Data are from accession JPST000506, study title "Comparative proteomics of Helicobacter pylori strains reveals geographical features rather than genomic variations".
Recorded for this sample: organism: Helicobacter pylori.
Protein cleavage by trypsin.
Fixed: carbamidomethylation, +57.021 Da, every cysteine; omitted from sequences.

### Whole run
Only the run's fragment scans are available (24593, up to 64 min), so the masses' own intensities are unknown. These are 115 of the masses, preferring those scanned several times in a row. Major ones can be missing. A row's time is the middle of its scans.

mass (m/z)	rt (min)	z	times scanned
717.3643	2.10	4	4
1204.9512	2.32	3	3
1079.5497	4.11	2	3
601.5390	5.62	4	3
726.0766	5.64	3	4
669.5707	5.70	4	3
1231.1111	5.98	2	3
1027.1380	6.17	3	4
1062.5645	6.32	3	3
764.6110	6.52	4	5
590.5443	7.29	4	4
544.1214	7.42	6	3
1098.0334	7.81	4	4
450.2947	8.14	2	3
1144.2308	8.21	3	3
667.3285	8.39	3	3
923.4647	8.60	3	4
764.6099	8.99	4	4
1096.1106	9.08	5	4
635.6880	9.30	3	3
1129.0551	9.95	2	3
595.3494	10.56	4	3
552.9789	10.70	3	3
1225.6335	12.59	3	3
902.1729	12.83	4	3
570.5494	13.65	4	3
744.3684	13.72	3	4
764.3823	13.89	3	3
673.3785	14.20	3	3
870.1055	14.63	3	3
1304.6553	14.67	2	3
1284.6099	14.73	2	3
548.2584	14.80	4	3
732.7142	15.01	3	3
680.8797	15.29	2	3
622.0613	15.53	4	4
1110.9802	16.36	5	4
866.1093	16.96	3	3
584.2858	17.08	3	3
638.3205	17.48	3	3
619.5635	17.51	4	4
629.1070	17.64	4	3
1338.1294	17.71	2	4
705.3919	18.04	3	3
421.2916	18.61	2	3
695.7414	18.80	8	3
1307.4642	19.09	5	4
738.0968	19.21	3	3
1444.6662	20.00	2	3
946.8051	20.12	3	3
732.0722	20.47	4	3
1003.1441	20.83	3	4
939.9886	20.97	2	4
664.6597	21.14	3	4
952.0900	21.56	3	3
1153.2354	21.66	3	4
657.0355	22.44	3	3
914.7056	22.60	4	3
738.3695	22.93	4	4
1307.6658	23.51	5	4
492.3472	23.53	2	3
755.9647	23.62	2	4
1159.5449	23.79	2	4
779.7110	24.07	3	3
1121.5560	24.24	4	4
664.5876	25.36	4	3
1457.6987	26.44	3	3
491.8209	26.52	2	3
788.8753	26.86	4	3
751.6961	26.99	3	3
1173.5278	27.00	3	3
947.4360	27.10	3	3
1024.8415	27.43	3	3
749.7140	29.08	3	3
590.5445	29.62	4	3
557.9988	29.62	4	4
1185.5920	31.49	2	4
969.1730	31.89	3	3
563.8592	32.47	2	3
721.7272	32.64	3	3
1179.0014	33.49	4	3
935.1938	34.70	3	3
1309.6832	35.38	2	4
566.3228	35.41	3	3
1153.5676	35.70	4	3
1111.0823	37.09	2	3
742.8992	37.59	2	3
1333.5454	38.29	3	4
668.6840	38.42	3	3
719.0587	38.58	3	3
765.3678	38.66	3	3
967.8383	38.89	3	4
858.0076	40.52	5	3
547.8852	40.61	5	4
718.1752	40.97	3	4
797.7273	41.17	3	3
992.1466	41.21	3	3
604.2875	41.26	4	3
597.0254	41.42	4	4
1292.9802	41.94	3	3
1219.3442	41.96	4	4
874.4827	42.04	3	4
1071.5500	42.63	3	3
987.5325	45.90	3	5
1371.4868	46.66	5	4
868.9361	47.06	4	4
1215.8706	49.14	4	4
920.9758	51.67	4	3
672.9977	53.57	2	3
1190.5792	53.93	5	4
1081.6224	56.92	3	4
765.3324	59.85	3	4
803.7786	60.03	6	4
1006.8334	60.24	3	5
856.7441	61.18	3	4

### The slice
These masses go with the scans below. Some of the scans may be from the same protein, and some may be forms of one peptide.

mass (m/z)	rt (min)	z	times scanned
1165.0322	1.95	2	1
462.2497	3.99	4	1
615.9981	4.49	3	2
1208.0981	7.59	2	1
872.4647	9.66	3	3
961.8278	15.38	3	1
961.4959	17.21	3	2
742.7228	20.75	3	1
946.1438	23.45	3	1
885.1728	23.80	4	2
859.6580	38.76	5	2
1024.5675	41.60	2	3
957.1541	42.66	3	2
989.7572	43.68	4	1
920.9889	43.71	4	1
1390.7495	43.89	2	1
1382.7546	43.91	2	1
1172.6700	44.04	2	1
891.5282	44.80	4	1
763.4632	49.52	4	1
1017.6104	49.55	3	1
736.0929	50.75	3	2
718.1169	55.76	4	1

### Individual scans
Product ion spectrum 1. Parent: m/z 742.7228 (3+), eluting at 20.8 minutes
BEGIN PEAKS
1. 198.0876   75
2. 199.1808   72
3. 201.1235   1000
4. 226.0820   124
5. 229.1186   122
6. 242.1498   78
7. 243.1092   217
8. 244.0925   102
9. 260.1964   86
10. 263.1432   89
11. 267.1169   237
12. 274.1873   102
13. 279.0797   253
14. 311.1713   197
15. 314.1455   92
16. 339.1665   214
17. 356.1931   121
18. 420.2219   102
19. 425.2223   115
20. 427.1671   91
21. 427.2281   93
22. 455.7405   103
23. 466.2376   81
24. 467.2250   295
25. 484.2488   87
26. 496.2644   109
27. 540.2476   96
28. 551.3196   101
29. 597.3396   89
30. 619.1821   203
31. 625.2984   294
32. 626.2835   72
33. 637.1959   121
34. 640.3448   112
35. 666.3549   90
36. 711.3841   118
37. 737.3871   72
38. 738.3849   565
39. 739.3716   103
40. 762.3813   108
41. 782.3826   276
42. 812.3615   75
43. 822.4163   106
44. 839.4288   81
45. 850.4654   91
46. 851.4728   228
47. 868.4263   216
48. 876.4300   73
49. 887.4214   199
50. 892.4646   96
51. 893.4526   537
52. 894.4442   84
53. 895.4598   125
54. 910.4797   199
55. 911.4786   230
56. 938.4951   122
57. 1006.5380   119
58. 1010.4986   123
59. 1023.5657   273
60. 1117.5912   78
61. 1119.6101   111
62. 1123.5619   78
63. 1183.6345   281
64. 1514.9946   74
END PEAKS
ID: QNIQLNQALIQSLENAQGLM (probable, 90%)
From: Chaperone protein ClpB (clpB, P71404)
Identified fragments:
BEGIN PEAKS
1. 198.0876   75 ?
2. 199.1808   72 ?
3. 201.1235   1000 ?
4. 226.0820   124 b2-NH3+
5. 229.1186   122 ?
6. 242.1498   78 ?
7. 243.1092   217 b2+
8. 244.0925   102 ?
9. 260.1964   86 ?
10. 263.1432   89 y2+
11. 267.1169   237 ?
12. 274.1873   102 ?
13. 279.0797   253 ?
14. 311.1713   197 ?
15. 314.1455   92 int(NQA)
16. 339.1665   214 b3-NH3+
17. 356.1931   121 b3+
18. 420.2219   102 ?
19. 425.2223   115 ?
20. 427.1671   91 ?
21. 427.2281   93 int(LNQA)
22. 455.7405   103 ?
23. 466.2376   81 b4-H2O+
24. 467.2250   295 b4-NH3+
25. 484.2488   87 b4+
26. 496.2644   109 ?
27. 540.2476   96 ?
28. 551.3196   101 ?
29. 597.3396   89 b5+
30. 619.1821   203 ?
31. 625.2984   294 ?
32. 626.2835   72 ?
33. 637.1959   121 ?
34. 640.3448   112 ?
35. 666.3549   90 ?
36. 711.3841   118 b6+
37. 737.3871   72 ?
38. 738.3849   565 ?
39. 739.3716   103 ?
40. 762.3813   108 ?
41. 782.3826   276 ?
42. 812.3615   75 ?
43. 822.4163   106 b7-NH3+
44. 839.4288   81 b7+
45. 850.4654   91 ?
46. 851.4728   228 ?
47. 868.4263   216 ?
48. 876.4300   73 ?
49. 887.4214   199 ?
50. 892.4646   96 b8-H2O+
51. 893.4526   537 b8-NH3+
52. 894.4442   84 ?
53. 895.4598   125 ?
54. 910.4797   199 b8+
55. 911.4786   230 b8+ iso1
56. 938.4951   122 ?
57. 1006.5380   119 b9-NH3+
58. 1010.4986   123 ?
59. 1023.5657   273 b9+
60. 1117.5912   78 ?
61. 1119.6101   111 b10-NH3+
62. 1123.5619   78 ?
63. 1183.6345   281 ?
64. 1514.9946   74 ?
END PEAKS

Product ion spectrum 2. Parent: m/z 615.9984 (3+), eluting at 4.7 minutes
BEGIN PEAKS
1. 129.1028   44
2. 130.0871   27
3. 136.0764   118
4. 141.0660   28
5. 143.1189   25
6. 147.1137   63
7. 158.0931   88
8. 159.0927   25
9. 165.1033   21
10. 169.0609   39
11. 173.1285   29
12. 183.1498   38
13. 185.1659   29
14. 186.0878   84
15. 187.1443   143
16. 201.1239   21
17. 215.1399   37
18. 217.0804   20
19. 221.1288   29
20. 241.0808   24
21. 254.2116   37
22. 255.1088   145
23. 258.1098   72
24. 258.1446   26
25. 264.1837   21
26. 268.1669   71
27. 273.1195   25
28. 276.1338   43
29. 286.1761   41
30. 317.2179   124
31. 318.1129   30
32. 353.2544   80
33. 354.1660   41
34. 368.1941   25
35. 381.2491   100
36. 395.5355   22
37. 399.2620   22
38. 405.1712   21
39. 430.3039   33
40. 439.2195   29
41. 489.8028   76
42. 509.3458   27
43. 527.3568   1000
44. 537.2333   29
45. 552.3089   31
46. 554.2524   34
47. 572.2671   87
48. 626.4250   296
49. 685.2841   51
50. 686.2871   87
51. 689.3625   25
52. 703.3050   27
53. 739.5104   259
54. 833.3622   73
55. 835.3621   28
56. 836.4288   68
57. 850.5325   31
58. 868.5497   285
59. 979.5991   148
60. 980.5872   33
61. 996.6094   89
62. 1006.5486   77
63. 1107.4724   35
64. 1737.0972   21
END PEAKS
ID: NASIGEMFQELVPIGIK (confident, 99%)
From: Phosphoenolpyruvate synthase (ppsA, P56070)
Identified fragments:
BEGIN PEAKS
1. 129.1028   44 y1-H2O+
2. 130.0871   27 y1-NH3+
3. 136.0764   118 ?
4. 141.0660   28 ?
5. 143.1189   25 ?
6. 147.1137   63 y1+
7. 158.0931   88 a2+
8. 159.0927   25 ?
9. 165.1033   21 ?
10. 169.0609   39 b2-NH3+
11. 173.1285   29 int(SI-CO)
12. 183.1498   38 ?
13. 185.1659   29 ?
14. 186.0878   84 b2+
15. 187.1443   143 ?
16. 201.1239   21 int(SI)
17. 215.1399   37 ?
18. 217.0804   20 ?
19. 221.1288   29 ?
20. 241.0808   24 ?
21. 254.2116   37 ?
22. 255.1088   145 b3-H2O+
23. 258.1098   72 int(QE)
24. 258.1446   26 int(SIG)
25. 264.1837   21 y5++
26. 268.1669   71 int(PIG)
27. 273.1195   25 b3+
28. 276.1338   43 int(FQ)
29. 286.1761   41 ?
30. 317.2179   124 y3+
31. 318.1129   30 int(GEM)
32. 353.2544   80 ?
33. 354.1660   41 ?
34. 368.1941   25 b4-H2O+
35. 381.2491   100 int(PIGI)
36. 395.5355   22 ?
37. 399.2620   22 ?
38. 405.1712   21 ?
39. 430.3039   33 y4+
40. 439.2195   29 ?
41. 489.8028   76 y9-H2O++
42. 509.3458   27 ?
43. 527.3568   1000 y5+
44. 537.2333   29 ?
45. 552.3089   31 ?
46. 554.2524   34 b6-H2O+
47. 572.2671   87 b6+
48. 626.4250   296 y6+
49. 685.2841   51 ?
50. 686.2871   87 b7-NH3+
51. 689.3625   25 ?
52. 703.3050   27 b7+
53. 739.5104   259 y7+
54. 833.3622   73 b8-NH3+
55. 835.3621   28 ?
56. 836.4288   68 ?
57. 850.5325   31 y8-H2O+
58. 868.5497   285 y8+
59. 979.5991   148 ?
60. 980.5872   33 ?
61. 996.6094   89 y9+
62. 1006.5486   77 ?
63. 1107.4724   35 b10+
64. 1737.0972   21 ?
END PEAKS

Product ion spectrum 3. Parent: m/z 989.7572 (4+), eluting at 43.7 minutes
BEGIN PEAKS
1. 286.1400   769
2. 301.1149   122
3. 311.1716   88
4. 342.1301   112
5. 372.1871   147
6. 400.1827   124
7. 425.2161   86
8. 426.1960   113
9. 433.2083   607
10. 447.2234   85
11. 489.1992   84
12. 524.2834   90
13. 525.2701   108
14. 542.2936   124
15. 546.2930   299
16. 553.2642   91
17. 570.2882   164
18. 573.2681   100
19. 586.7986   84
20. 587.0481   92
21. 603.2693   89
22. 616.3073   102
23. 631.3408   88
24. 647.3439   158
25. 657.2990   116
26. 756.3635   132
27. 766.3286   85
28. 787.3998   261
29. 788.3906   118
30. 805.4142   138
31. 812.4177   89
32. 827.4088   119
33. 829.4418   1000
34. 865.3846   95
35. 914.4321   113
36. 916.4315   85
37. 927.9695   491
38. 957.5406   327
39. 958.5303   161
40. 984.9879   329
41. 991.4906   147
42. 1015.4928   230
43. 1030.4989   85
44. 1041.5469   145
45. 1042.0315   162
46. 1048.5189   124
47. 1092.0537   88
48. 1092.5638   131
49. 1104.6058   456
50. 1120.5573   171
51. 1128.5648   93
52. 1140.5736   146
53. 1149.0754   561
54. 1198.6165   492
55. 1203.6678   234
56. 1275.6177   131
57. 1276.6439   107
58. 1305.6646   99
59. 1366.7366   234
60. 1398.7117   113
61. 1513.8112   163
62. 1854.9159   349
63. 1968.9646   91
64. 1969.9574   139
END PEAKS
ID: DAVFITSAWGLGENVVGGTINPDEFYVFKPTLEQNK (probable, 90%)
From: Phosphoenolpyruvate synthase (ppsA, P56070)
Identified fragments:
BEGIN PEAKS
1. 286.1400   769 b3+
2. 301.1149   122 int(GEN)
3. 311.1716   88 ?
4. 342.1301   112 int(PDE)
5. 372.1871   147 y3-NH3+
6. 400.1827   124 int(GENV)
7. 425.2161   86 ?
8. 426.1960   113 ?
9. 433.2083   607 b4+
10. 447.2234   85 ?
11. 489.1992   84 int(PDEF)
12. 524.2834   90 ?
13. 525.2701   108 ?
14. 542.2936   124 ?
15. 546.2930   299 b5+
16. 553.2642   91 ?
17. 570.2882   164 ?
18. 573.2681   100 ?
19. 586.7986   84 ?
20. 587.0481   92 ?
21. 603.2693   89 ?
22. 616.3073   102 ?
23. 631.3408   88 y5+
24. 647.3439   158 b6+
25. 657.2990   116 ?
26. 756.3635   132 ?
27. 766.3286   85 ?
28. 787.3998   261 b8-H2O+
29. 788.3906   118 ?
30. 805.4142   138 b8+
31. 812.4177   89 y7-NH3+
32. 827.4088   119 ?
33. 829.4418   1000 y7+
34. 865.3846   95 ?
35. 914.4321   113 ?
36. 916.4315   85 ?
37. 927.9695   491 y15++
38. 957.5406   327 y8+
39. 958.5303   161 ?
40. 984.9879   329 y16++
41. 991.4906   147 b9+
42. 1015.4928   230 ?
43. 1030.4989   85 b10-H2O+
44. 1041.5469   145 ?
45. 1042.0315   162 ?
46. 1048.5189   124 b10+
47. 1092.0537   88 y18++
48. 1092.5638   131 y18++ iso1
49. 1104.6058   456 y9+
50. 1120.5573   171 y19++
51. 1128.5648   93 ?
52. 1140.5736   146 y20-NH3++
53. 1149.0754   561 y20++
54. 1198.6165   492 y21++
55. 1203.6678   234 y10+
56. 1275.6177   131 ?
57. 1276.6439   107 ?
58. 1305.6646   99 ?
59. 1366.7366   234 y11+
60. 1398.7117   113 ?
61. 1513.8112   163 y12+
62. 1854.9159   349 y15+
63. 1968.9646   91 y16+
64. 1969.9574   139 y16+ iso1
END PEAKS

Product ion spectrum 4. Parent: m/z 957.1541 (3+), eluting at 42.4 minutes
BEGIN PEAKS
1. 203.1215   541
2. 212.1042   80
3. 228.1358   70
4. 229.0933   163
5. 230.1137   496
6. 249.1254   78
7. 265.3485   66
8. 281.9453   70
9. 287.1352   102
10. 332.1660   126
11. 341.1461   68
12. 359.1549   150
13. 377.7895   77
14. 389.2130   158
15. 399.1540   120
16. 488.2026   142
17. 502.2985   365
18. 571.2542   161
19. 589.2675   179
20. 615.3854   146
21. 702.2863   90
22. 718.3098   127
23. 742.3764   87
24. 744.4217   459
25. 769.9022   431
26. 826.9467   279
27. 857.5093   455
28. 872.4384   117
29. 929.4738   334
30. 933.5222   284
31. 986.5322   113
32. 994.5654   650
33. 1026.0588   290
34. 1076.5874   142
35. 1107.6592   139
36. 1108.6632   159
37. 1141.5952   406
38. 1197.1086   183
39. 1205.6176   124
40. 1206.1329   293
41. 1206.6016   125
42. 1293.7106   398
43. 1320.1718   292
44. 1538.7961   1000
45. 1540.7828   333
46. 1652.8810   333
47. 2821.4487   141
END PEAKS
ID: VMTQEETGQTLIGGMGELHLEIIVDR (confident, 99%)
From: Elongation factor G (fusA, P56002)
Identified fragments:
BEGIN PEAKS
1. 203.1215   541 a2+
2. 212.1042   80 int(TQ-H2O)
3. 228.1358   70 int(IGG)
4. 229.0933   163 ?
5. 230.1137   496 int(TQ)
6. 249.1254   78 ?
7. 265.3485   66 ?
8. 281.9453   70 ?
9. 287.1352   102 int(TGQ)
10. 332.1660   126 b3+
11. 341.1461   68 int(TQE-H2O)
12. 359.1549   150 int(TQE)
13. 377.7895   77 ?
14. 389.2130   158 y3+
15. 399.1540   120 ?
16. 488.2026   142 int(TQEE)
17. 502.2985   365 y4+
18. 571.2542   161 b5-H2O+
19. 589.2675   179 b5+
20. 615.3854   146 y5+
21. 702.2863   90 ?
22. 718.3098   127 b6+
23. 742.3764   87 ?
24. 744.4217   459 y6+
25. 769.9022   431 y14++
26. 826.9467   279 ?
27. 857.5093   455 y7+
28. 872.4384   117 ?
29. 929.4738   334 ?
30. 933.5222   284 y17++
31. 986.5322   113 ?
32. 994.5654   650 y8+
33. 1026.0588   290 y19++
34. 1076.5874   142 y20++
35. 1107.6592   139 y9+
36. 1108.6632   159 y9+ iso1
37. 1141.5952   406 ?
38. 1197.1086   183 y22-NH3++
39. 1205.6176   124 y22++
40. 1206.1329   293 ?
41. 1206.6016   125 ?
42. 1293.7106   398 y11+
43. 1320.1718   292 y24++
44. 1538.7961   1000 y14+
45. 1540.7828   333 ?
46. 1652.8810   333 ?
47. 2821.4487   141 ?
END PEAKS

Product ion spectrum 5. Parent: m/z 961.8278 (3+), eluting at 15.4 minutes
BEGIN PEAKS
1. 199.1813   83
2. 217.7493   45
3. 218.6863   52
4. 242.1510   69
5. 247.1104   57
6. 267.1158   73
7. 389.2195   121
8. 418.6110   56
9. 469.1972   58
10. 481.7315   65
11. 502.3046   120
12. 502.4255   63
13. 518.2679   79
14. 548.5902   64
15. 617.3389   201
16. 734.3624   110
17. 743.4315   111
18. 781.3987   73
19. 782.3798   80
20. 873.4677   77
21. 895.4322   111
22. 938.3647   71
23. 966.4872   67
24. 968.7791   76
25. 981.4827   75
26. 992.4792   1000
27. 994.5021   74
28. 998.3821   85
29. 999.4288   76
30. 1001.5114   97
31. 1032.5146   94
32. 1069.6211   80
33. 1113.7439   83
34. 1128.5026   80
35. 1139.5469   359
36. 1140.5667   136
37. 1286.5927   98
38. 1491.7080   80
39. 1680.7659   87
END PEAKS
ID: FALGLIGGIQLAGNTWMFPYDVNQTR with an M+1 precursor (probable, 85%)
From: a variant or close relative of Outer membrane beta-barrel protein (B0X56_08200, A0A1A9GTB0)
Identified fragments:
BEGIN PEAKS
1. 199.1813   83 ?
2. 217.7493   45 ?
3. 218.6863   52 ?
4. 242.1510   69 int(IQ)
5. 247.1104   57 ?
6. 267.1158   73 ?
7. 389.2195   121 b4+
8. 418.6110   56 ?
9. 469.1972   58 ?
10. 481.7315   65 ?
11. 502.3046   120 b5+
12. 502.4255   63 ?
13. 518.2679   79 y4+
14. 548.5902   64 ?
15. 617.3389   201 y5+
16. 734.3624   110 ?
17. 743.4315   111 ?
18. 781.3987   73 ?
19. 782.3798   80 ?
20. 873.4677   77 ?
21. 895.4322   111 y7+
22. 938.3647   71 ?
23. 966.4872   67 ?
24. 968.7791   76 ?
25. 981.4827   75 ?
26. 992.4792   1000 y8+
27. 994.5021   74 ?
28. 998.3821   85 ?
29. 999.4288   76 ?
30. 1001.5114   97 ?
31. 1032.5146   94 ?
32. 1069.6211   80 ?
33. 1113.7439   83 ?
34. 1128.5026   80 ?
35. 1139.5469   359 y9+
36. 1140.5667   136 ?
37. 1286.5927   98 ?
38. 1491.7080   80 ?
39. 1680.7659   87 ?
END PEAKS

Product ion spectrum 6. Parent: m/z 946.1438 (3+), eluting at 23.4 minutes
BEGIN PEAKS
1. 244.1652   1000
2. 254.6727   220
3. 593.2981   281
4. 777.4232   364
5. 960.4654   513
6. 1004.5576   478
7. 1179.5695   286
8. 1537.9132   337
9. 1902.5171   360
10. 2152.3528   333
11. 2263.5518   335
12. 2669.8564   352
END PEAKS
ID: GGHIDLAILGGMEVSQNGDLANWMIPK (possible, 60%)
From: Succinyl-CoA:3-ketoacid coenzyme A transferase subunit B (scoB, P56007), if the peptide is right
Identified fragments:
BEGIN PEAKS
1. 244.1652   1000 y2+
2. 254.6727   220 ?
3. 593.2981   281 b6+
4. 777.4232   364 b8+
5. 960.4654   513 ?
6. 1004.5576   478 b11+
7. 1179.5695   286 ?
8. 1537.9132   337 ?
9. 1902.5171   360 ?
10. 2152.3528   333 ?
11. 2263.5518   335 ?
12. 2669.8564   352 ?
END PEAKS

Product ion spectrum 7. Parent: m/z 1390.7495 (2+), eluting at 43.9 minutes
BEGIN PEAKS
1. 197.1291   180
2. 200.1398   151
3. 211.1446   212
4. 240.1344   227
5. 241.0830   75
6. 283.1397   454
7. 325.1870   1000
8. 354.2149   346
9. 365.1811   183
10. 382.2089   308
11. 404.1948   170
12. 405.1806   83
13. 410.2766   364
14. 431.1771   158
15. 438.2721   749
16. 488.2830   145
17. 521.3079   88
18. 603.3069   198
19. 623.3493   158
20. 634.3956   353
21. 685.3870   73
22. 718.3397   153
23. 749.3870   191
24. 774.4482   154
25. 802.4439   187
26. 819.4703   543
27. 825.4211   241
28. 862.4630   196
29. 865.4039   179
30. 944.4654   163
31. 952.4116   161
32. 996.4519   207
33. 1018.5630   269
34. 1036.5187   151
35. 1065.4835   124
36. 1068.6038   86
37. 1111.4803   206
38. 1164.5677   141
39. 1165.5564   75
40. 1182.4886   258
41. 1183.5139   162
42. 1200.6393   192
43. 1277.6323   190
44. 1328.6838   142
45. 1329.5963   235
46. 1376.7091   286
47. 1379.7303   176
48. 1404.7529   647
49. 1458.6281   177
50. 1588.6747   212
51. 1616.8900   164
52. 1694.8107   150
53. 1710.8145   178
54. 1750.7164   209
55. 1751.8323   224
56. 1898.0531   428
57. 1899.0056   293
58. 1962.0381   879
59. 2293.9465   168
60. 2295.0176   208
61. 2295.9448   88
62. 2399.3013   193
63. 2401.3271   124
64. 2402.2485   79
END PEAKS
ID: ANPVPINIPIGAEDTFIGVIDLVQM(ox)K (possible, 60%)
From: Elongation factor G (fusA, P56002), if the peptide is right
Identified fragments:
BEGIN PEAKS
1. 197.1291   180 ?
2. 200.1398   151 ?
3. 211.1446   212 ?
4. 240.1344   227 ?
5. 241.0830   75 ?
6. 283.1397   454 b3+
7. 325.1870   1000 int(PIN)
8. 354.2149   346 a4+
9. 365.1811   183 b4-NH3+
10. 382.2089   308 b4+
11. 404.1948   170 y3-H2O+
12. 405.1806   83 y3-NH3+
13. 410.2766   364 ?
14. 431.1771   158 ?
15. 438.2721   749 int(PINI)
16. 488.2830   145 ?
17. 521.3079   88 int(PVPIN)
18. 603.3069   198 ?
19. 623.3493   158 ?
20. 634.3956   353 int(PVPINI)
21. 685.3870   73 y6-CH4SO+
22. 718.3397   153 ?
23. 749.3870   191 y6+
24. 774.4482   154 ?
25. 802.4439   187 b8-NH3+
26. 819.4703   543 b8+
27. 825.4211   241 ?
28. 862.4630   196 y7+
29. 865.4039   179 ?
30. 944.4654   163 ?
31. 952.4116   161 ?
32. 996.4519   207 ?
33. 1018.5630   269 y9+
34. 1036.5187   151 ?
35. 1065.4835   124 ?
36. 1068.6038   86 b11-H2O+
37. 1111.4803   206 ?
38. 1164.5677   141 ?
39. 1165.5564   75 ?
40. 1182.4886   258 ?
41. 1183.5139   162 ?
42. 1200.6393   192 ?
43. 1277.6323   190 ?
44. 1328.6838   142 ?
45. 1329.5963   235 ?
46. 1376.7091   286 ?
47. 1379.7303   176 ?
48. 1404.7529   647 ?
49. 1458.6281   177 ?
50. 1588.6747   212 ?
51. 1616.8900   164 ?
52. 1694.8107   150 ?
53. 1710.8145   178 ?
54. 1750.7164   209 ?
55. 1751.8323   224 ?
56. 1898.0531   428 ?
57. 1899.0056   293 ?
58. 1962.0381   879 y18+
59. 2293.9465   168 ?
60. 2295.0176   208 ?
61. 2295.9448   88 ?
62. 2399.3013   193 y22+
63. 2401.3271   124 ?
64. 2402.2485   79 ?
END PEAKS

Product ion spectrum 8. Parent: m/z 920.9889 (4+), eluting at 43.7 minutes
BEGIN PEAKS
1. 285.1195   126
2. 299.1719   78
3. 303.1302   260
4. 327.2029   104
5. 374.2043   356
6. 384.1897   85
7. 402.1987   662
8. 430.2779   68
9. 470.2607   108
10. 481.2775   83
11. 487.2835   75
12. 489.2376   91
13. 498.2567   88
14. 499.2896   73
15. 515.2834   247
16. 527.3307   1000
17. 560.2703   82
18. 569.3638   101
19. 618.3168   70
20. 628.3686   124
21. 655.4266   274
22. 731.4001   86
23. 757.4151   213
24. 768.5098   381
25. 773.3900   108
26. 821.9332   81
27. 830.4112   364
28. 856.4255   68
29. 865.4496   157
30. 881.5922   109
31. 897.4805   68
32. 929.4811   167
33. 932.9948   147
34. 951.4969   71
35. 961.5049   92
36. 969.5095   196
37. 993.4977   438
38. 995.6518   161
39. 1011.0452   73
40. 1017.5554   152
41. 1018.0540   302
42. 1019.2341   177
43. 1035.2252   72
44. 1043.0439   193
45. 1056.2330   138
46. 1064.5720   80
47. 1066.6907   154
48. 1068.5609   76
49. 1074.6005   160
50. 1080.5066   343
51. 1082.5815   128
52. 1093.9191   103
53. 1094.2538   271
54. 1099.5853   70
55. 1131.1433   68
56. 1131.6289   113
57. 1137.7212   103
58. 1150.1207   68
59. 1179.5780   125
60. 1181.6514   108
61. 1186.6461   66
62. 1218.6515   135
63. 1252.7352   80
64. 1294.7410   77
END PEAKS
ID: STNVILFIDEIHTIVGAGASEGGM(ox)DAANILKPALAR (confident, 99%)
From: a variant or close relative of Chaperone protein ClpB (clpB, P71404)
Identified fragments:
BEGIN PEAKS
1. 285.1195   126 b3-H2O+
2. 299.1719   78 int(ANI)
3. 303.1302   260 b3+
4. 327.2029   104 int(NVI)
5. 374.2043   356 a4+
6. 384.1897   85 b4-H2O+
7. 402.1987   662 b4+
8. 430.2779   68 y4+
9. 470.2607   108 ?
10. 481.2775   83 ?
11. 487.2835   75 ?
12. 489.2376   91 ?
13. 498.2567   88 b5-NH3+
14. 499.2896   73 ?
15. 515.2834   247 b5+
16. 527.3307   1000 y5+
17. 560.2703   82 ?
18. 569.3638   101 y11++
19. 618.3168   70 ?
20. 628.3686   124 b6+
21. 655.4266   274 y6+
22. 731.4001   86 ?
23. 757.4151   213 y15++
24. 768.5098   381 y7+
25. 773.3900   108 ?
26. 821.9332   81 y16++
27. 830.4112   364 ?
28. 856.4255   68 ?
29. 865.4496   157 y17++
30. 881.5922   109 y8+
31. 897.4805   68 y19-CH4SO++
32. 929.4811   167 y19++
33. 932.9948   147 ?
34. 951.4969   71 ?
35. 961.5049   92 ?
36. 969.5095   196 y29+++
37. 993.4977   438 ?
38. 995.6518   161 ?
39. 1011.0452   73 b20-H2O++
40. 1017.5554   152 ?
41. 1018.0540   302 ?
42. 1019.2341   177 ?
43. 1035.2252   72 ?
44. 1043.0439   193 y22++
45. 1056.2330   138 y31+++
46. 1064.5720   80 ?
47. 1066.6907   154 ?
48. 1068.5609   76 ?
49. 1074.6005   160 ?
50. 1080.5066   343 ?
51. 1082.5815   128 ?
52. 1093.9191   103 y32+++
53. 1094.2538   271 y32+++ iso1
54. 1099.5853   70 y23++
55. 1131.1433   68 ?
56. 1131.6289   113 ?
57. 1137.7212   103 y11+
58. 1150.1207   68 y24++
59. 1179.5780   125 ?
60. 1181.6514   108 ?
61. 1186.6461   66 ?
62. 1218.6515   135 ?
63. 1252.7352   80 y12+
64. 1294.7410   77 ?
END PEAKS

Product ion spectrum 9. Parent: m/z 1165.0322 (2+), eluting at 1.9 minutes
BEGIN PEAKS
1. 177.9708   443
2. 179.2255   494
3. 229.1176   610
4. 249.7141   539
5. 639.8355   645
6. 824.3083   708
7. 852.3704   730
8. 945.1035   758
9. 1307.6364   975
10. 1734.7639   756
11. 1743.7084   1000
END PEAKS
ID: not identified

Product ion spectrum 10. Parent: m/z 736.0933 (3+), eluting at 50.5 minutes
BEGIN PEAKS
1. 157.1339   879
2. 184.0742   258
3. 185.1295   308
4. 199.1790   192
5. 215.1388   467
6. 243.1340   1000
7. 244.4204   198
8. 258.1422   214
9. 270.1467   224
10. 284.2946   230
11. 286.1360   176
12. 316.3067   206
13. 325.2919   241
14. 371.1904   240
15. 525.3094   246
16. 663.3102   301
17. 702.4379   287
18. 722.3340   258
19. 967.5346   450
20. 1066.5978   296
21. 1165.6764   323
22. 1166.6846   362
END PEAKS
ID: no confident match

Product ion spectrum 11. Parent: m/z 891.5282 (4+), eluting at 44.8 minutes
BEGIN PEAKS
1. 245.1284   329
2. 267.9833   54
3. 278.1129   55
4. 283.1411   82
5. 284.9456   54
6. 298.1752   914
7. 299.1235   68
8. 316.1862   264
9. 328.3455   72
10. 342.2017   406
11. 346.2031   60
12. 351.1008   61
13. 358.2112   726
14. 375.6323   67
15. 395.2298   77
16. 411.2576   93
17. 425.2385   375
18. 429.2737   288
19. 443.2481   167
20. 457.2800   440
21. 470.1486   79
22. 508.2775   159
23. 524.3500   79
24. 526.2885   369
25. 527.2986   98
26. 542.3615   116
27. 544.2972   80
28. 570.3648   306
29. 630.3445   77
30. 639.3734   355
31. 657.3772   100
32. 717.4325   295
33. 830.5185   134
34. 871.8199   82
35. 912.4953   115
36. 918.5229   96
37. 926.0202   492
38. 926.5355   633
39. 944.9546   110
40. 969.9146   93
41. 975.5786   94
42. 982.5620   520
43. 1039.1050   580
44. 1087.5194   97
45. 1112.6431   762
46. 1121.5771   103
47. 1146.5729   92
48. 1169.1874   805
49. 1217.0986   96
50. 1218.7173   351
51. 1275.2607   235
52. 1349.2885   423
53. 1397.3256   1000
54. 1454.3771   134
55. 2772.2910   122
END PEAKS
ID: DILTTLLPFLVLFLIFYFLIVRPQRQQQK (probable, 90%)
From: Sec translocon accessory complex subunit YajC (yajC, A0A7K1NZJ0)
Identified fragments:
BEGIN PEAKS
1. 245.1284   329 int(PF)
2. 267.9833   54 ?
3. 278.1129   55 ?
4. 283.1411   82 ?
5. 284.9456   54 ?
6. 298.1752   914 int(LTT-H2O)
7. 299.1235   68 ?
8. 316.1862   264 int(LTT)
9. 328.3455   72 ?
10. 342.2017   406 b3+
11. 346.2031   60 ?
12. 351.1008   61 ?
13. 358.2112   726 int(LPF)
14. 375.6323   67 ?
15. 395.2298   77 ?
16. 411.2576   93 ?
17. 425.2385   375 b4-H2O+
18. 429.2737   288 ?
19. 443.2481   167 b4+
20. 457.2800   440 int(PFLV)
21. 470.1486   79 ?
22. 508.2775   159 ?
23. 524.3500   79 ?
24. 526.2885   369 b5-H2O+
25. 527.2986   98 ?
26. 542.3615   116 ?
27. 544.2972   80 b5+
28. 570.3648   306 int(PFLVL)
29. 630.3445   77 ?
30. 639.3734   355 b6-H2O+
31. 657.3772   100 b6+
32. 717.4325   295 int(PFLVLF)
33. 830.5185   134 ?
34. 871.8199   82 ?
35. 912.4953   115 y7+
36. 918.5229   96 ?
37. 926.0202   492 y14++
38. 926.5355   633 ?
39. 944.9546   110 ?
40. 969.9146   93 ?
41. 975.5786   94 ?
42. 982.5620   520 y15++
43. 1039.1050   580 y16++
44. 1087.5194   97 ?
45. 1112.6431   762 y17++
46. 1121.5771   103 ?
47. 1146.5729   92 ?
48. 1169.1874   805 y18++
49. 1217.0986   96 ?
50. 1218.7173   351 y19++
51. 1275.2607   235 y20++
52. 1349.2885   423 ?
53. 1397.3256   1000 y22++
54. 1454.3771   134 ?
55. 2772.2910   122 ?
END PEAKS

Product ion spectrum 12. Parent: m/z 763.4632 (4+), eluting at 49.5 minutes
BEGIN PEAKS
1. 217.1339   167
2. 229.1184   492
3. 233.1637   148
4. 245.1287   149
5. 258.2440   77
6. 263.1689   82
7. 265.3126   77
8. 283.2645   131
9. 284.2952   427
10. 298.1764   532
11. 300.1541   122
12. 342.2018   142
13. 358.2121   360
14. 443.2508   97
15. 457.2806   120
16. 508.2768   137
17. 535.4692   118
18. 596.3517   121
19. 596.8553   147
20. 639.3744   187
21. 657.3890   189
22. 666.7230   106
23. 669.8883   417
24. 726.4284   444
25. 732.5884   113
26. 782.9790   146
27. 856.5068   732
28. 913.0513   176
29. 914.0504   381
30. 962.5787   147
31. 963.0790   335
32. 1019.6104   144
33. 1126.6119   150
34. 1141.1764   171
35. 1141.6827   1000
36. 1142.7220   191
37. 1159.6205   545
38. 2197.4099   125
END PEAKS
Compared with scan 11, this peptide measures about 512.26 Da lighter. The peaks in common include that scan's b3+, b4+ and b6+. Shifted by that mass, divided by the ion's charge: that scan's y14++ to 669.8883 (y10++ here), y15++ to 726.4284 (y11++ here), y16++ to 782.9790 (y12++ here), y17++ to 856.5068 (y13++ here), y18++ to 913.0513 (y14++ here).
ID: DILTTLLPFLVLFLIFYFLIVRPQR (confident, 99%)
From: Sec translocon accessory complex subunit YajC (yajC, A0A7K1NZJ0)
Identified fragments:
BEGIN PEAKS
1. 217.1339   167 ?
2. 229.1184   492 b2+
3. 233.1637   148 ?
4. 245.1287   149 ?
5. 258.2440   77 ?
6. 263.1689   82 ?
7. 265.3126   77 ?
8. 283.2645   131 ?
9. 284.2952   427 ?
10. 298.1764   532 ?
11. 300.1541   122 ?
12. 342.2018   142 b3+
13. 358.2121   360 int(LPF)
14. 443.2508   97 b4+
15. 457.2806   120 int(PFLV)
16. 508.2768   137 ?
17. 535.4692   118 ?
18. 596.3517   121 y9++
19. 596.8553   147 y9++ iso1
20. 639.3744   187 b6-H2O+
21. 657.3890   189 b6+
22. 666.7230   106 ?
23. 669.8883   417 y10++
24. 726.4284   444 y11++
25. 732.5884   113 ?
26. 782.9790   146 y12++
27. 856.5068   732 y13++
28. 913.0513   176 y14++
29. 914.0504   381 ?
30. 962.5787   147 y15++
31. 963.0790   335 y15++ iso1
32. 1019.6104   144 ?
33. 1126.6119   150 ?
34. 1141.1764   171 y18++
35. 1141.6827   1000 ?
36. 1142.7220   191 ?
37. 1159.6205   545 ?
38. 2197.4099   125 ?
END PEAKS

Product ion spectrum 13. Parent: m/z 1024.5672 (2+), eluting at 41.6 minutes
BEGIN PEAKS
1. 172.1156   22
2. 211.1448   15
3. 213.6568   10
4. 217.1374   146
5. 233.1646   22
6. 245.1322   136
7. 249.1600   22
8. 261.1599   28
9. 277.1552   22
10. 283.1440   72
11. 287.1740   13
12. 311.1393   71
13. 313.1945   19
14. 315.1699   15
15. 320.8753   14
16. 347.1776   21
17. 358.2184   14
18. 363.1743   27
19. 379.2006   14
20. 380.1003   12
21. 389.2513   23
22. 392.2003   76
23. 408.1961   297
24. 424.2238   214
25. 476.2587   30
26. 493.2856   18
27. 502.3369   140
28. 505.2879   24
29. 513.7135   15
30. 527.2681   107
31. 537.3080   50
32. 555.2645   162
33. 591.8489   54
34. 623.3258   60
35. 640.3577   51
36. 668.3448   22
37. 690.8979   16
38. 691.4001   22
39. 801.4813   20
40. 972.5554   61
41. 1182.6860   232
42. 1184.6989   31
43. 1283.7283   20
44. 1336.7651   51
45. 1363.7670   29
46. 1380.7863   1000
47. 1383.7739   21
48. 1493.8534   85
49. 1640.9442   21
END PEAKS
ID: MLYFLPTPIGNLADITLR (confident, 99%)
From: Ribosomal RNA small subunit methyltransferase I (rsmI, A0A4Y4UQF3)
Identified fragments:
BEGIN PEAKS
1. 172.1156   22 ?
2. 211.1448   15 int(LP)
3. 213.6568   10 ?
4. 217.1374   146 a2+
5. 233.1646   22 int(FL-CO)
6. 245.1322   136 b2+
7. 249.1600   22 int(LY-CO)
8. 261.1599   28 int(FL)
9. 277.1552   22 int(LY)
10. 283.1440   72 int(YF-CO)
11. 287.1740   13 ?
12. 311.1393   71 int(YF)
13. 313.1945   19 ?
14. 315.1699   15 ?
15. 320.8753   14 ?
16. 347.1776   21 ?
17. 358.2184   14 ?
18. 363.1743   27 ?
19. 379.2006   14 ?
20. 380.1003   12 ?
21. 389.2513   23 y3+
22. 392.2003   76 ?
23. 408.1961   297 b3+
24. 424.2238   214 int(LYF)
25. 476.2587   30 ?
26. 493.2856   18 ?
27. 502.3369   140 y4+
28. 505.2879   24 ?
29. 513.7135   15 ?
30. 527.2681   107 a4+
31. 537.3080   50 int(LYFL)
32. 555.2645   162 b4+
33. 591.8489   54 y11++
34. 623.3258   60 ?
35. 640.3577   51 a5+
36. 668.3448   22 b5+
37. 690.8979   16 y13++
38. 691.4001   22 y13++ iso1
39. 801.4813   20 y7+
40. 972.5554   61 y9+
41. 1182.6860   232 y11+
42. 1184.6989   31 ?
43. 1283.7283   20 y12+
44. 1336.7651   51 ?
45. 1363.7670   29 y13-NH3+
46. 1380.7863   1000 y13+
47. 1383.7739   21 ?
48. 1493.8534   85 y14+
49. 1640.9442   21 y15+
END PEAKS

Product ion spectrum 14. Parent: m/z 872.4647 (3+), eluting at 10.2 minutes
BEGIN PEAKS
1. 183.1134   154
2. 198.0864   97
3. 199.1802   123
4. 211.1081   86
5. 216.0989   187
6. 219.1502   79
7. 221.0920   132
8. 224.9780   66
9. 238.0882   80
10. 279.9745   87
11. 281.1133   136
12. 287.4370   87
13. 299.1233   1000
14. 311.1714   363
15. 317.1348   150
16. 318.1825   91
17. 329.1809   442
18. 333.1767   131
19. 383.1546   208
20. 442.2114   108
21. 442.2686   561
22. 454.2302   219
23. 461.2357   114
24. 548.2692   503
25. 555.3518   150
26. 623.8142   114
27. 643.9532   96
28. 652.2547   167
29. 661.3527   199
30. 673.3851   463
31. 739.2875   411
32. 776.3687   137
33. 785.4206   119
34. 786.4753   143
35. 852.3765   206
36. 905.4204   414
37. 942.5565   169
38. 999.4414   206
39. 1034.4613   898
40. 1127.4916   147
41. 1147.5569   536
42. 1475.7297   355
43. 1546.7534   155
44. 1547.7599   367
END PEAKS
ID: NTILILTSNVASGALLEENLSEADK (probable, 90%)
From: a variant or close relative of Chaperone protein ClpB (clpB, P71404)
Identified fragments:
BEGIN PEAKS
1. 183.1134   154 ?
2. 198.0864   97 b2-H2O+
3. 199.1802   123 ?
4. 211.1081   86 ?
5. 216.0989   187 b2+
6. 219.1502   79 ?
7. 221.0920   132 ?
8. 224.9780   66 ?
9. 238.0882   80 ?
10. 279.9745   87 ?
11. 281.1133   136 ?
12. 287.4370   87 ?
13. 299.1233   1000 ?
14. 311.1714   363 b3-H2O+
15. 317.1348   150 ?
16. 318.1825   91 ?
17. 329.1809   442 b3+
18. 333.1767   131 y3+
19. 383.1546   208 ?
20. 442.2114   108 ?
21. 442.2686   561 b4+
22. 454.2302   219 ?
23. 461.2357   114 ?
24. 548.2692   503 ?
25. 555.3518   150 b5+
26. 623.8142   114 ?
27. 643.9532   96 ?
28. 652.2547   167 ?
29. 661.3527   199 ?
30. 673.3851   463 ?
31. 739.2875   411 ?
32. 776.3687   137 y7+
33. 785.4206   119 ?
34. 786.4753   143 ?
35. 852.3765   206 ?
36. 905.4204   414 y8+
37. 942.5565   169 ?
38. 999.4414   206 ?
39. 1034.4613   898 y9+
40. 1127.4916   147 ?
41. 1147.5569   536 y10+
42. 1475.7297   355 y14+
43. 1546.7534   155 y15+
44. 1547.7599   367 ?
END PEAKS

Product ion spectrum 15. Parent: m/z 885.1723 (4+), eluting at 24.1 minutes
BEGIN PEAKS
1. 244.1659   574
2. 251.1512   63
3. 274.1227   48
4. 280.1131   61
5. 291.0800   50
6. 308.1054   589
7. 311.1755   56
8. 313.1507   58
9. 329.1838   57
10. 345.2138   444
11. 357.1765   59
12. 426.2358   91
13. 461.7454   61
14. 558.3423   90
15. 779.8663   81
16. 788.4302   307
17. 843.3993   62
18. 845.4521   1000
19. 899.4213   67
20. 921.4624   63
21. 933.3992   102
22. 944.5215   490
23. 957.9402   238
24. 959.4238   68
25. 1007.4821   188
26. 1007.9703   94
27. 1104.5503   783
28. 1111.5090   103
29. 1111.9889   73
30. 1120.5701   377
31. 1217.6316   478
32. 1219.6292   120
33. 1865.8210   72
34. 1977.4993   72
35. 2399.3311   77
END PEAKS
ID: FCPTGGISADNMHSYLNLENVLCVGGSWLTPK (probable, 90%)
From: 2-dehydro-3-deoxy-phosphogluconate aldolase (F7218_06750, A0A7K1P1I2)
Identified fragments:
BEGIN PEAKS
1. 244.1659   574 y2+
2. 251.1512   63 ?
3. 274.1227   48 int(LC)
4. 280.1131   61 a2+
5. 291.0800   50 ?
6. 308.1054   589 b2+
7. 311.1755   56 ?
8. 313.1507   58 int(PTGG)
9. 329.1838   57 int(TGGI)
10. 345.2138   444 y3+
11. 357.1765   59 int(NLE)
12. 426.2358   91 int(PTGGI)
13. 461.7454   61 ?
14. 558.3423   90 ?
15. 779.8663   81 ?
16. 788.4302   307 y7+
17. 843.3993   62 ?
18. 845.4521   1000 y8+
19. 899.4213   67 ?
20. 921.4624   63 ?
21. 933.3992   102 b17++
22. 944.5215   490 y9+
23. 957.9402   238 ?
24. 959.4238   68 ?
25. 1007.4821   188 ?
26. 1007.9703   94 ?
27. 1104.5503   783 y10+
28. 1111.5090   103 ?
29. 1111.9889   73 ?
30. 1120.5701   377 ?
31. 1217.6316   478 y11+
32. 1219.6292   120 ?
33. 1865.8210   72 ?
34. 1977.4993   72 ?
35. 2399.3311   77 ?
END PEAKS

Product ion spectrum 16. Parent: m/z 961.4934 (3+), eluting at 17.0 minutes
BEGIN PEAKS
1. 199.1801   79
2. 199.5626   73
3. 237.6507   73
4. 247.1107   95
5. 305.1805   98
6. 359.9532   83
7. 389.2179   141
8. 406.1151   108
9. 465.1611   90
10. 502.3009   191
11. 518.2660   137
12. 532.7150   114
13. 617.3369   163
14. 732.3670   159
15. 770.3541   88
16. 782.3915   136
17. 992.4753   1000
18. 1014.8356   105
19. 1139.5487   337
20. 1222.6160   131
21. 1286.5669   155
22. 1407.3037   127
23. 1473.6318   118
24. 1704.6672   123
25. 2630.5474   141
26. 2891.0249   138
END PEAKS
ID: FALGLIGGIQLAGNTWMFPYDVNQTR (probable, 90%)
From: a variant or close relative of Outer membrane beta-barrel protein (B0X56_08200, A0A1A9GTB0)
Identified fragments:
BEGIN PEAKS
1. 199.1801   79 ?
2. 199.5626   73 ?
3. 237.6507   73 ?
4. 247.1107   95 ?
5. 305.1805   98 ?
6. 359.9532   83 ?
7. 389.2179   141 b4+
8. 406.1151   108 ?
9. 465.1611   90 ?
10. 502.3009   191 b5+
11. 518.2660   137 y4+
12. 532.7150   114 ?
13. 617.3369   163 y5+
14. 732.3670   159 y6+
15. 770.3541   88 y12-H2O++
16. 782.3915   136 ?
17. 992.4753   1000 y8+
18. 1014.8356   105 ?
19. 1139.5487   337 y9+
20. 1222.6160   131 ?
21. 1286.5669   155 ?
22. 1407.3037   127 ?
23. 1473.6318   118 ?
24. 1704.6672   123 ?
25. 2630.5474   141 ?
26. 2891.0249   138 ?
END PEAKS

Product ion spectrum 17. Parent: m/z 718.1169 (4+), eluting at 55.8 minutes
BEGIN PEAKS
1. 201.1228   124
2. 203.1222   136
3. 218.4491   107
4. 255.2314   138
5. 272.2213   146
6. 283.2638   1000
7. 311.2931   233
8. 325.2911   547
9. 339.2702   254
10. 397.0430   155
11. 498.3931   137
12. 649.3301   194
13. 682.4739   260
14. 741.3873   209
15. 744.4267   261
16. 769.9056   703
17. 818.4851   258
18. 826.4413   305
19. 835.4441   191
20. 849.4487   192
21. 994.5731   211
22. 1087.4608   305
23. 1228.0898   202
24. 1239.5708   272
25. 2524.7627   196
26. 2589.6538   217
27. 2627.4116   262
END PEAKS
Same neutral mass as scan 4, in a different charge state, but 13 min later. The peaks in common include that scan's y6+, y8+ and y14++.
ID: VMTQEETGQTLIGGMGELHLEIIVDR (possible, 60%)
From: Elongation factor G (fusA, P56002), if the peptide is right
Identified fragments:
BEGIN PEAKS
1. 201.1228   124 ?
2. 203.1222   136 a2+
3. 218.4491   107 ?
4. 255.2314   138 ?
5. 272.2213   146 ?
6. 283.2638   1000 ?
7. 311.2931   233 ?
8. 325.2911   547 ?
9. 339.2702   254 ?
10. 397.0430   155 ?
11. 498.3931   137 ?
12. 649.3301   194 ?
13. 682.4739   260 ?
14. 741.3873   209 y13++
15. 744.4267   261 y6+
16. 769.9056   703 y14++
17. 818.4851   258 ?
18. 826.4413   305 y15++
19. 835.4441   191 ?
20. 849.4487   192 ?
21. 994.5731   211 y8+
22. 1087.4608   305 b10-H2O+
23. 1228.0898   202 ?
24. 1239.5708   272 ?
25. 2524.7627   196 ?
26. 2589.6538   217 ?
27. 2627.4116   262 ?
END PEAKS

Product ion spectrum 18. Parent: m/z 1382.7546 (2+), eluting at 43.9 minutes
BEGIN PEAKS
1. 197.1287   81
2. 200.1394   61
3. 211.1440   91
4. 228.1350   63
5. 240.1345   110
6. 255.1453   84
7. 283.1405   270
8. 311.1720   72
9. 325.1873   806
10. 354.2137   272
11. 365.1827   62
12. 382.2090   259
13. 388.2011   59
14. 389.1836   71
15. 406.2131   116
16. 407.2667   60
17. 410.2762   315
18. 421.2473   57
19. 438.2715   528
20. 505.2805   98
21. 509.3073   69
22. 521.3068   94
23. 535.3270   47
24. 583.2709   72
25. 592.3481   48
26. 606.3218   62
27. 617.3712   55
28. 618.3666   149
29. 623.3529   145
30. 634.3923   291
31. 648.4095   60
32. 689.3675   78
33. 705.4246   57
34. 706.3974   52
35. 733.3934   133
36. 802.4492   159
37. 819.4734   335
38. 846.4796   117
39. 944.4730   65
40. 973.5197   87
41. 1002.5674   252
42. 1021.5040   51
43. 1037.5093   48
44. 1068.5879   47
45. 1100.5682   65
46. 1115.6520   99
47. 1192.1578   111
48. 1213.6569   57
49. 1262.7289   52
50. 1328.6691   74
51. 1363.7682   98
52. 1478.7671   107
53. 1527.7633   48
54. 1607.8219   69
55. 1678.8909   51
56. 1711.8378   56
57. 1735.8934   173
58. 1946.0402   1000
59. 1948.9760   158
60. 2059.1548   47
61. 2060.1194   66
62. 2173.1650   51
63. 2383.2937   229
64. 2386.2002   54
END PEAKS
ID: ANPVPINIPIGAEDTFIGVIDLVQMK (confident, 99%)
From: Elongation factor G (fusA, P56002)
Identified fragments:
BEGIN PEAKS
1. 197.1287   81 int(PV)
2. 200.1394   61 int(IN-CO)
3. 211.1440   91 int(PI)
4. 228.1350   63 int(IN)
5. 240.1345   110 ?
6. 255.1453   84 a3+
7. 283.1405   270 b3+
8. 311.1720   72 int(NPV)
9. 325.1873   806 int(PIN)
10. 354.2137   272 a4+
11. 365.1827   62 b4-NH3+
12. 382.2090   259 b4+
13. 388.2011   59 y3-H2O+
14. 389.1836   71 y3-NH3+
15. 406.2131   116 y3+
16. 407.2667   60 int(PVPI)
17. 410.2762   315 ?
18. 421.2473   57 ?
19. 438.2715   528 int(PINI)
20. 505.2805   98 y4+
21. 509.3073   69 ?
22. 521.3068   94 int(PVPIN)
23. 535.3270   47 int(PINIP)
24. 583.2709   72 int(PIGAED)
25. 592.3481   48 b6+
26. 606.3218   62 ?
27. 617.3712   55 ?
28. 618.3666   149 y5+
29. 623.3529   145 ?
30. 634.3923   291 int(PVPINI)
31. 648.4095   60 int(PINIPI)
32. 689.3675   78 b7-NH3+
33. 705.4246   57 ?
34. 706.3974   52 b7+
35. 733.3934   133 y6+
36. 802.4492   159 b8-NH3+
37. 819.4734   335 b8+
38. 846.4796   117 y7+
39. 944.4730   65 ?
40. 973.5197   87 y18++
41. 1002.5674   252 y9+
42. 1021.5040   51 ?
43. 1037.5093   48 ?
44. 1068.5879   47 ?
45. 1100.5682   65 ?
46. 1115.6520   99 y10+
47. 1192.1578   111 y22++
48. 1213.6569   57 ?
49. 1262.7289   52 y11+
50. 1328.6691   74 ?
51. 1363.7682   98 y12+
52. 1478.7671   107 ?
53. 1527.7633   48 ?
54. 1607.8219   69 y14+
55. 1678.8909   51 y15+
56. 1711.8378   56 ?
57. 1735.8934   173 y16+
58. 1946.0402   1000 y18+
59. 1948.9760   158 ?
60. 2059.1548   47 ?
61. 2060.1194   66 ?
62. 2173.1650   51 y20+
63. 2383.2937   229 y22+
64. 2386.2002   54 ?
END PEAKS

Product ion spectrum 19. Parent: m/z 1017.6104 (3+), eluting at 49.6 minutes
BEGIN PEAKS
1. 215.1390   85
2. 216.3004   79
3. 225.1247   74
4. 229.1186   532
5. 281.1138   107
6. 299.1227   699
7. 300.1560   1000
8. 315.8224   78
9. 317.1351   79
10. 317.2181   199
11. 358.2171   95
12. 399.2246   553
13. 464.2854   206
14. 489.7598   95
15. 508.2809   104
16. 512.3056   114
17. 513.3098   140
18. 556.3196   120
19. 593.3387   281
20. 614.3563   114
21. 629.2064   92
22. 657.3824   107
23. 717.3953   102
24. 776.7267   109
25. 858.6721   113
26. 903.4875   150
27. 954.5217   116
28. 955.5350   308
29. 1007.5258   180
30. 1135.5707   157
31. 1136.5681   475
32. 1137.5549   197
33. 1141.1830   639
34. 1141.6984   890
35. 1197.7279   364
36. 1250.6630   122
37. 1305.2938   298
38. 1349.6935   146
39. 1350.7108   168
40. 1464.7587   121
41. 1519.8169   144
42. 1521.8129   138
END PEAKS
The same neutral mass as scan 12, in a different charge state and at about the same time. Recurring here: that scan's b2+, b6+ and y18++.
ID: DILTTLLPFLVLFLIFYFLIVRPQR (possible, 60%)
From: Sec translocon accessory complex subunit YajC (yajC, A0A7K1NZJ0), if the peptide is right
Identified fragments:
BEGIN PEAKS
1. 215.1390   85 ?
2. 216.3004   79 ?
3. 225.1247   74 ?
4. 229.1186   532 b2+
5. 281.1138   107 ?
6. 299.1227   699 ?
7. 300.1560   1000 ?
8. 315.8224   78 ?
9. 317.1351   79 ?
10. 317.2181   199 ?
11. 358.2171   95 ?
12. 399.2246   553 ?
13. 464.2854   206 ?
14. 489.7598   95 ?
15. 508.2809   104 ?
16. 512.3056   114 ?
17. 513.3098   140 ?
18. 556.3196   120 ?
19. 593.3387   281 ?
20. 614.3563   114 ?
21. 629.2064   92 ?
22. 657.3824   107 b6+
23. 717.3953   102 ?
24. 776.7267   109 ?
25. 858.6721   113 ?
26. 903.4875   150 ?
27. 954.5217   116 ?
28. 955.5350   308 ?
29. 1007.5258   180 ?
30. 1135.5707   157 ?
31. 1136.5681   475 ?
32. 1137.5549   197 ?
33. 1141.1830   639 y18++
34. 1141.6984   890 ?
35. 1197.7279   364 y19++
36. 1250.6630   122 ?
37. 1305.2938   298 ?
38. 1349.6935   146 ?
39. 1350.7108   168 ?
40. 1464.7587   121 ?
41. 1519.8169   144 ?
42. 1521.8129   138 ?
END PEAKS

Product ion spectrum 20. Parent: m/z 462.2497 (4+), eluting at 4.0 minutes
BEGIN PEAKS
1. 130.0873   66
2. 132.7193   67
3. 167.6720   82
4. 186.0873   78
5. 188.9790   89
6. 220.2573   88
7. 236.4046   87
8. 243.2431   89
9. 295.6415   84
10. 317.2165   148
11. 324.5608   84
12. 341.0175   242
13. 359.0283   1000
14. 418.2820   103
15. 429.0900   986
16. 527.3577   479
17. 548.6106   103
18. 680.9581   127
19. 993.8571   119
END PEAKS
The same neutral mass as scan 2, at another charge. The peaks in common include scan 2's b2+, y3+ and y5+.
ID: NASIGEMFQELVPIGIK (possible, 60%)
From: Phosphoenolpyruvate synthase (ppsA, P56070), if the peptide is right
Identified fragments:
BEGIN PEAKS
1. 130.0873   66 y1-NH3+
2. 132.7193   67 ?
3. 167.6720   82 ?
4. 186.0873   78 b2+
5. 188.9790   89 ?
6. 220.2573   88 ?
7. 236.4046   87 ?
8. 243.2431   89 ?
9. 295.6415   84 ?
10. 317.2165   148 y3+
11. 324.5608   84 ?
12. 341.0175   242 ?
13. 359.0283   1000 ?
14. 418.2820   103 ?
15. 429.0900   986 ?
16. 527.3577   479 y5+
17. 548.6106   103 ?
18. 680.9581   127 ?
19. 993.8571   119 ?
END PEAKS

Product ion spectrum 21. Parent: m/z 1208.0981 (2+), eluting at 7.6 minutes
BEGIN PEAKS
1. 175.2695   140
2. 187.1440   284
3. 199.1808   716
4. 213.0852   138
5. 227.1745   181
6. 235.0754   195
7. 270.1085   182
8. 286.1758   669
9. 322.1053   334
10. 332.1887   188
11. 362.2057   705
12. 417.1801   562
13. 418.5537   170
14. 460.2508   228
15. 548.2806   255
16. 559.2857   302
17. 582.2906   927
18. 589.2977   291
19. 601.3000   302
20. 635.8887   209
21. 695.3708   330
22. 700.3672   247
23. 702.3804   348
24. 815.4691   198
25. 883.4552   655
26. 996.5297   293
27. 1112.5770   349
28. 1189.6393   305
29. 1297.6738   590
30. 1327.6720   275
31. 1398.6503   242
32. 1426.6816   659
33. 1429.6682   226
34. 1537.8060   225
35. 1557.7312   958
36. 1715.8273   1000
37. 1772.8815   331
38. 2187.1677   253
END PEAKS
ID: VPDGFAITSEAYWYLLEQGGAK (probable, 90%)
From: Phosphoenolpyruvate synthase (ppsA, P56070)
Identified fragments:
BEGIN PEAKS
1. 175.2695   140 ?
2. 187.1440   284 ?
3. 199.1808   716 ?
4. 213.0852   138 ?
5. 227.1745   181 ?
6. 235.0754   195 ?
7. 270.1085   182 ?
8. 286.1758   669 ?
9. 322.1053   334 ?
10. 332.1887   188 y4+
11. 362.2057   705 ?
12. 417.1801   562 ?
13. 418.5537   170 ?
14. 460.2508   228 y5+
15. 548.2806   255 ?
16. 559.2857   302 ?
17. 582.2906   927 ?
18. 589.2977   291 y6+
19. 601.3000   302 ?
20. 635.8887   209 ?
21. 695.3708   330 ?
22. 700.3672   247 b7+
23. 702.3804   348 y7+
24. 815.4691   198 y8+
25. 883.4552   655 ?
26. 996.5297   293 ?
27. 1112.5770   349 ?
28. 1189.6393   305 ?
29. 1297.6738   590 ?
30. 1327.6720   275 y11+
31. 1398.6503   242 ?
32. 1426.6816   659 ?
33. 1429.6682   226 ?
34. 1537.8060   225 ?
35. 1557.7312   958 ?
36. 1715.8273   1000 y15+
37. 1772.8815   331 ?
38. 2187.1677   253 ?
END PEAKS
Another precursor seems to contribute: IISM(ox)SPPSSGGTHLIQILNVMENADLSTLGYGASK (3+), giving b2+ 227.1745, y4+ 362.2057, y6+ 582.2906, y7+ 695.3708, y9+ 883.4552

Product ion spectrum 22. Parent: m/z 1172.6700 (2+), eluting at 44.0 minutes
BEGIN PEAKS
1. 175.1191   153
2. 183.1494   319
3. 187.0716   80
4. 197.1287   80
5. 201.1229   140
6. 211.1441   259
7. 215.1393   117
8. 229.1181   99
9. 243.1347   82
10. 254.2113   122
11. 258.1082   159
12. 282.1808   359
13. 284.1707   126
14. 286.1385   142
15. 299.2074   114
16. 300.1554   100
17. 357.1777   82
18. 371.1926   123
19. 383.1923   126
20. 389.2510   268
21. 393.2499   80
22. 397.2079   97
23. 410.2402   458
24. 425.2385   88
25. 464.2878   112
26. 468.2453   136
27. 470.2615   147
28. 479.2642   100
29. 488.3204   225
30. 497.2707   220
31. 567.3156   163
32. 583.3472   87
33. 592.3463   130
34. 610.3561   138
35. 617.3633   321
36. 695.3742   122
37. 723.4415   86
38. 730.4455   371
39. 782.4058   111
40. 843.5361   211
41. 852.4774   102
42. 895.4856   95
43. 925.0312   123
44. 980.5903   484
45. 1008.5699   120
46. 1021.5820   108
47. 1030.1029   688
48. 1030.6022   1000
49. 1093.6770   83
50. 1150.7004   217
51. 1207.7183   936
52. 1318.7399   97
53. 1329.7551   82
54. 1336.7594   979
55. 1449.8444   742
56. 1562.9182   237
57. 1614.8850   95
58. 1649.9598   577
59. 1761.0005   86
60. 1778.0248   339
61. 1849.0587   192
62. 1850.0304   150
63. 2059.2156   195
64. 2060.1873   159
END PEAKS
ID: no peptide assigned

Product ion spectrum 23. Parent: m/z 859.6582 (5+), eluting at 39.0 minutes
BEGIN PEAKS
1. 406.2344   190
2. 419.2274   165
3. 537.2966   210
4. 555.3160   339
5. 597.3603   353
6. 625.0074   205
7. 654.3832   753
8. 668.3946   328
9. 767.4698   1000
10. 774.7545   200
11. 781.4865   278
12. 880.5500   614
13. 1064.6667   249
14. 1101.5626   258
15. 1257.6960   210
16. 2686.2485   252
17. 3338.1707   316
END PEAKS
ID: VAIGDVVIILAYASMNEDEINAHKPCIVLVDGKNEILEK with an M+1 precursor (possible, 55%)
From: Aspartate 1-decarboxylase (panD, A0A7K1NZQ8), if the peptide is right
Identified fragments:
BEGIN PEAKS
1. 406.2344   190 ?
2. 419.2274   165 int(LAYA)
3. 537.2966   210 b6-H2O+
4. 555.3160   339 b6+
5. 597.3603   353 ?
6. 625.0074   205 ?
7. 654.3832   753 b7+
8. 668.3946   328 ?
9. 767.4698   1000 b8+
10. 774.7545   200 ?
11. 781.4865   278 ?
12. 880.5500   614 b9+
13. 1064.6667   249 b11+
14. 1101.5626   258 ?
15. 1257.6960   210 y11+
16. 2686.2485   252 ?
17. 3338.1707   316 ?
END PEAKS

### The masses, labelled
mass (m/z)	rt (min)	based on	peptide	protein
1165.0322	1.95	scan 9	unknown	-
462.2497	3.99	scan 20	NASIGEMFQELVPIGIK (uncertain)	ppsA, if the peptide is right
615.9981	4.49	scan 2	NASIGEMFQELVPIGIK	ppsA
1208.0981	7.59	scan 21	VPDGFAITSEAYWYLLEQGGAK	ppsA
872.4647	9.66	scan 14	NTILILTSNVASGALLEENLSEADK	a variant or close relative of clpB
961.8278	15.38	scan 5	FALGLIGGIQLAGNTWMFPYDVNQTR with an M+1 precursor	a variant or close relative of Outer membrane beta-barrel protein (A0A1A9GTB0)
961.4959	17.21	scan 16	FALGLIGGIQLAGNTWMFPYDVNQTR	a variant or close relative of Outer membrane beta-barrel protein (A0A1A9GTB0)
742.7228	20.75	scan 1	QNIQLNQALIQSLENAQGLM	clpB
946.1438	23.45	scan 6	GGHIDLAILGGMEVSQNGDLANWMIPK (uncertain)	scoB, if the peptide is right
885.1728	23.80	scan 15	FCPTGGISADNMHSYLNLENVLCVGGSWLTPK	2-dehydro-3-deoxy-phosphogluconate aldolase (A0A7K1P1I2)
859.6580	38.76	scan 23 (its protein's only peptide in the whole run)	VAIGDVVIILAYASMNEDEINAHKPCIVLVDGKNEILEK with an M+1 precursor (uncertain)	panD, if the peptide is right (rests on one peptide)
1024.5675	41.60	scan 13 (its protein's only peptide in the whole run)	MLYFLPTPIGNLADITLR	rsmI (rests on one peptide)
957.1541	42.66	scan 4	VMTQEETGQTLIGGMGELHLEIIVDR	fusA
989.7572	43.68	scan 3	DAVFITSAWGLGENVVGGTINPDEFYVFKPTLEQNK	ppsA
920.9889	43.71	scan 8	STNVILFIDEIHTIVGAGASEGGM(ox)DAANILKPALAR	a variant or close relative of clpB
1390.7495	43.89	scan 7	ANPVPINIPIGAEDTFIGVIDLVQM(ox)K (uncertain)	fusA, if the peptide is right
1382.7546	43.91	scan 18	ANPVPINIPIGAEDTFIGVIDLVQMK	fusA
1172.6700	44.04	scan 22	unknown	-
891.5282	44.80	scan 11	DILTTLLPFLVLFLIFYFLIVRPQRQQQK	yajC
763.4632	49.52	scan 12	DILTTLLPFLVLFLIFYFLIVRPQR	yajC
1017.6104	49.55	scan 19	DILTTLLPFLVLFLIFYFLIVRPQR (uncertain)	yajC, if the peptide is right
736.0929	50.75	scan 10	unknown	-
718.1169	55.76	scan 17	VMTQEETGQTLIGGMGELHLEIIVDR (uncertain)	fusA, if the peptide is right

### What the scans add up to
- Scans 1, 8 and 14: 3 peptides of Chaperone protein ClpB (clpB, P71404) or of its close relatives.
- Scans 2, 3 and 21: 3 peptides of Phosphoenolpyruvate synthase (ppsA, P56070). These scans cover residues 22-60 and 213-248 of its 812 residues. Scan 20 may belong here too.
- Scans 4 and 18: 2 peptides of Elongation factor G (fusA, P56002). These scans cover residues 157-182 and 439-464 of its 692 residues. Scans 7 and 17 may belong here too.
- Scans 11 and 12: 2 peptides of Sec translocon accessory complex subunit YajC (yajC, A0A7K1NZJ0). These scans cover residues 6-34 of its 97 residues. Scan 19 may belong here too.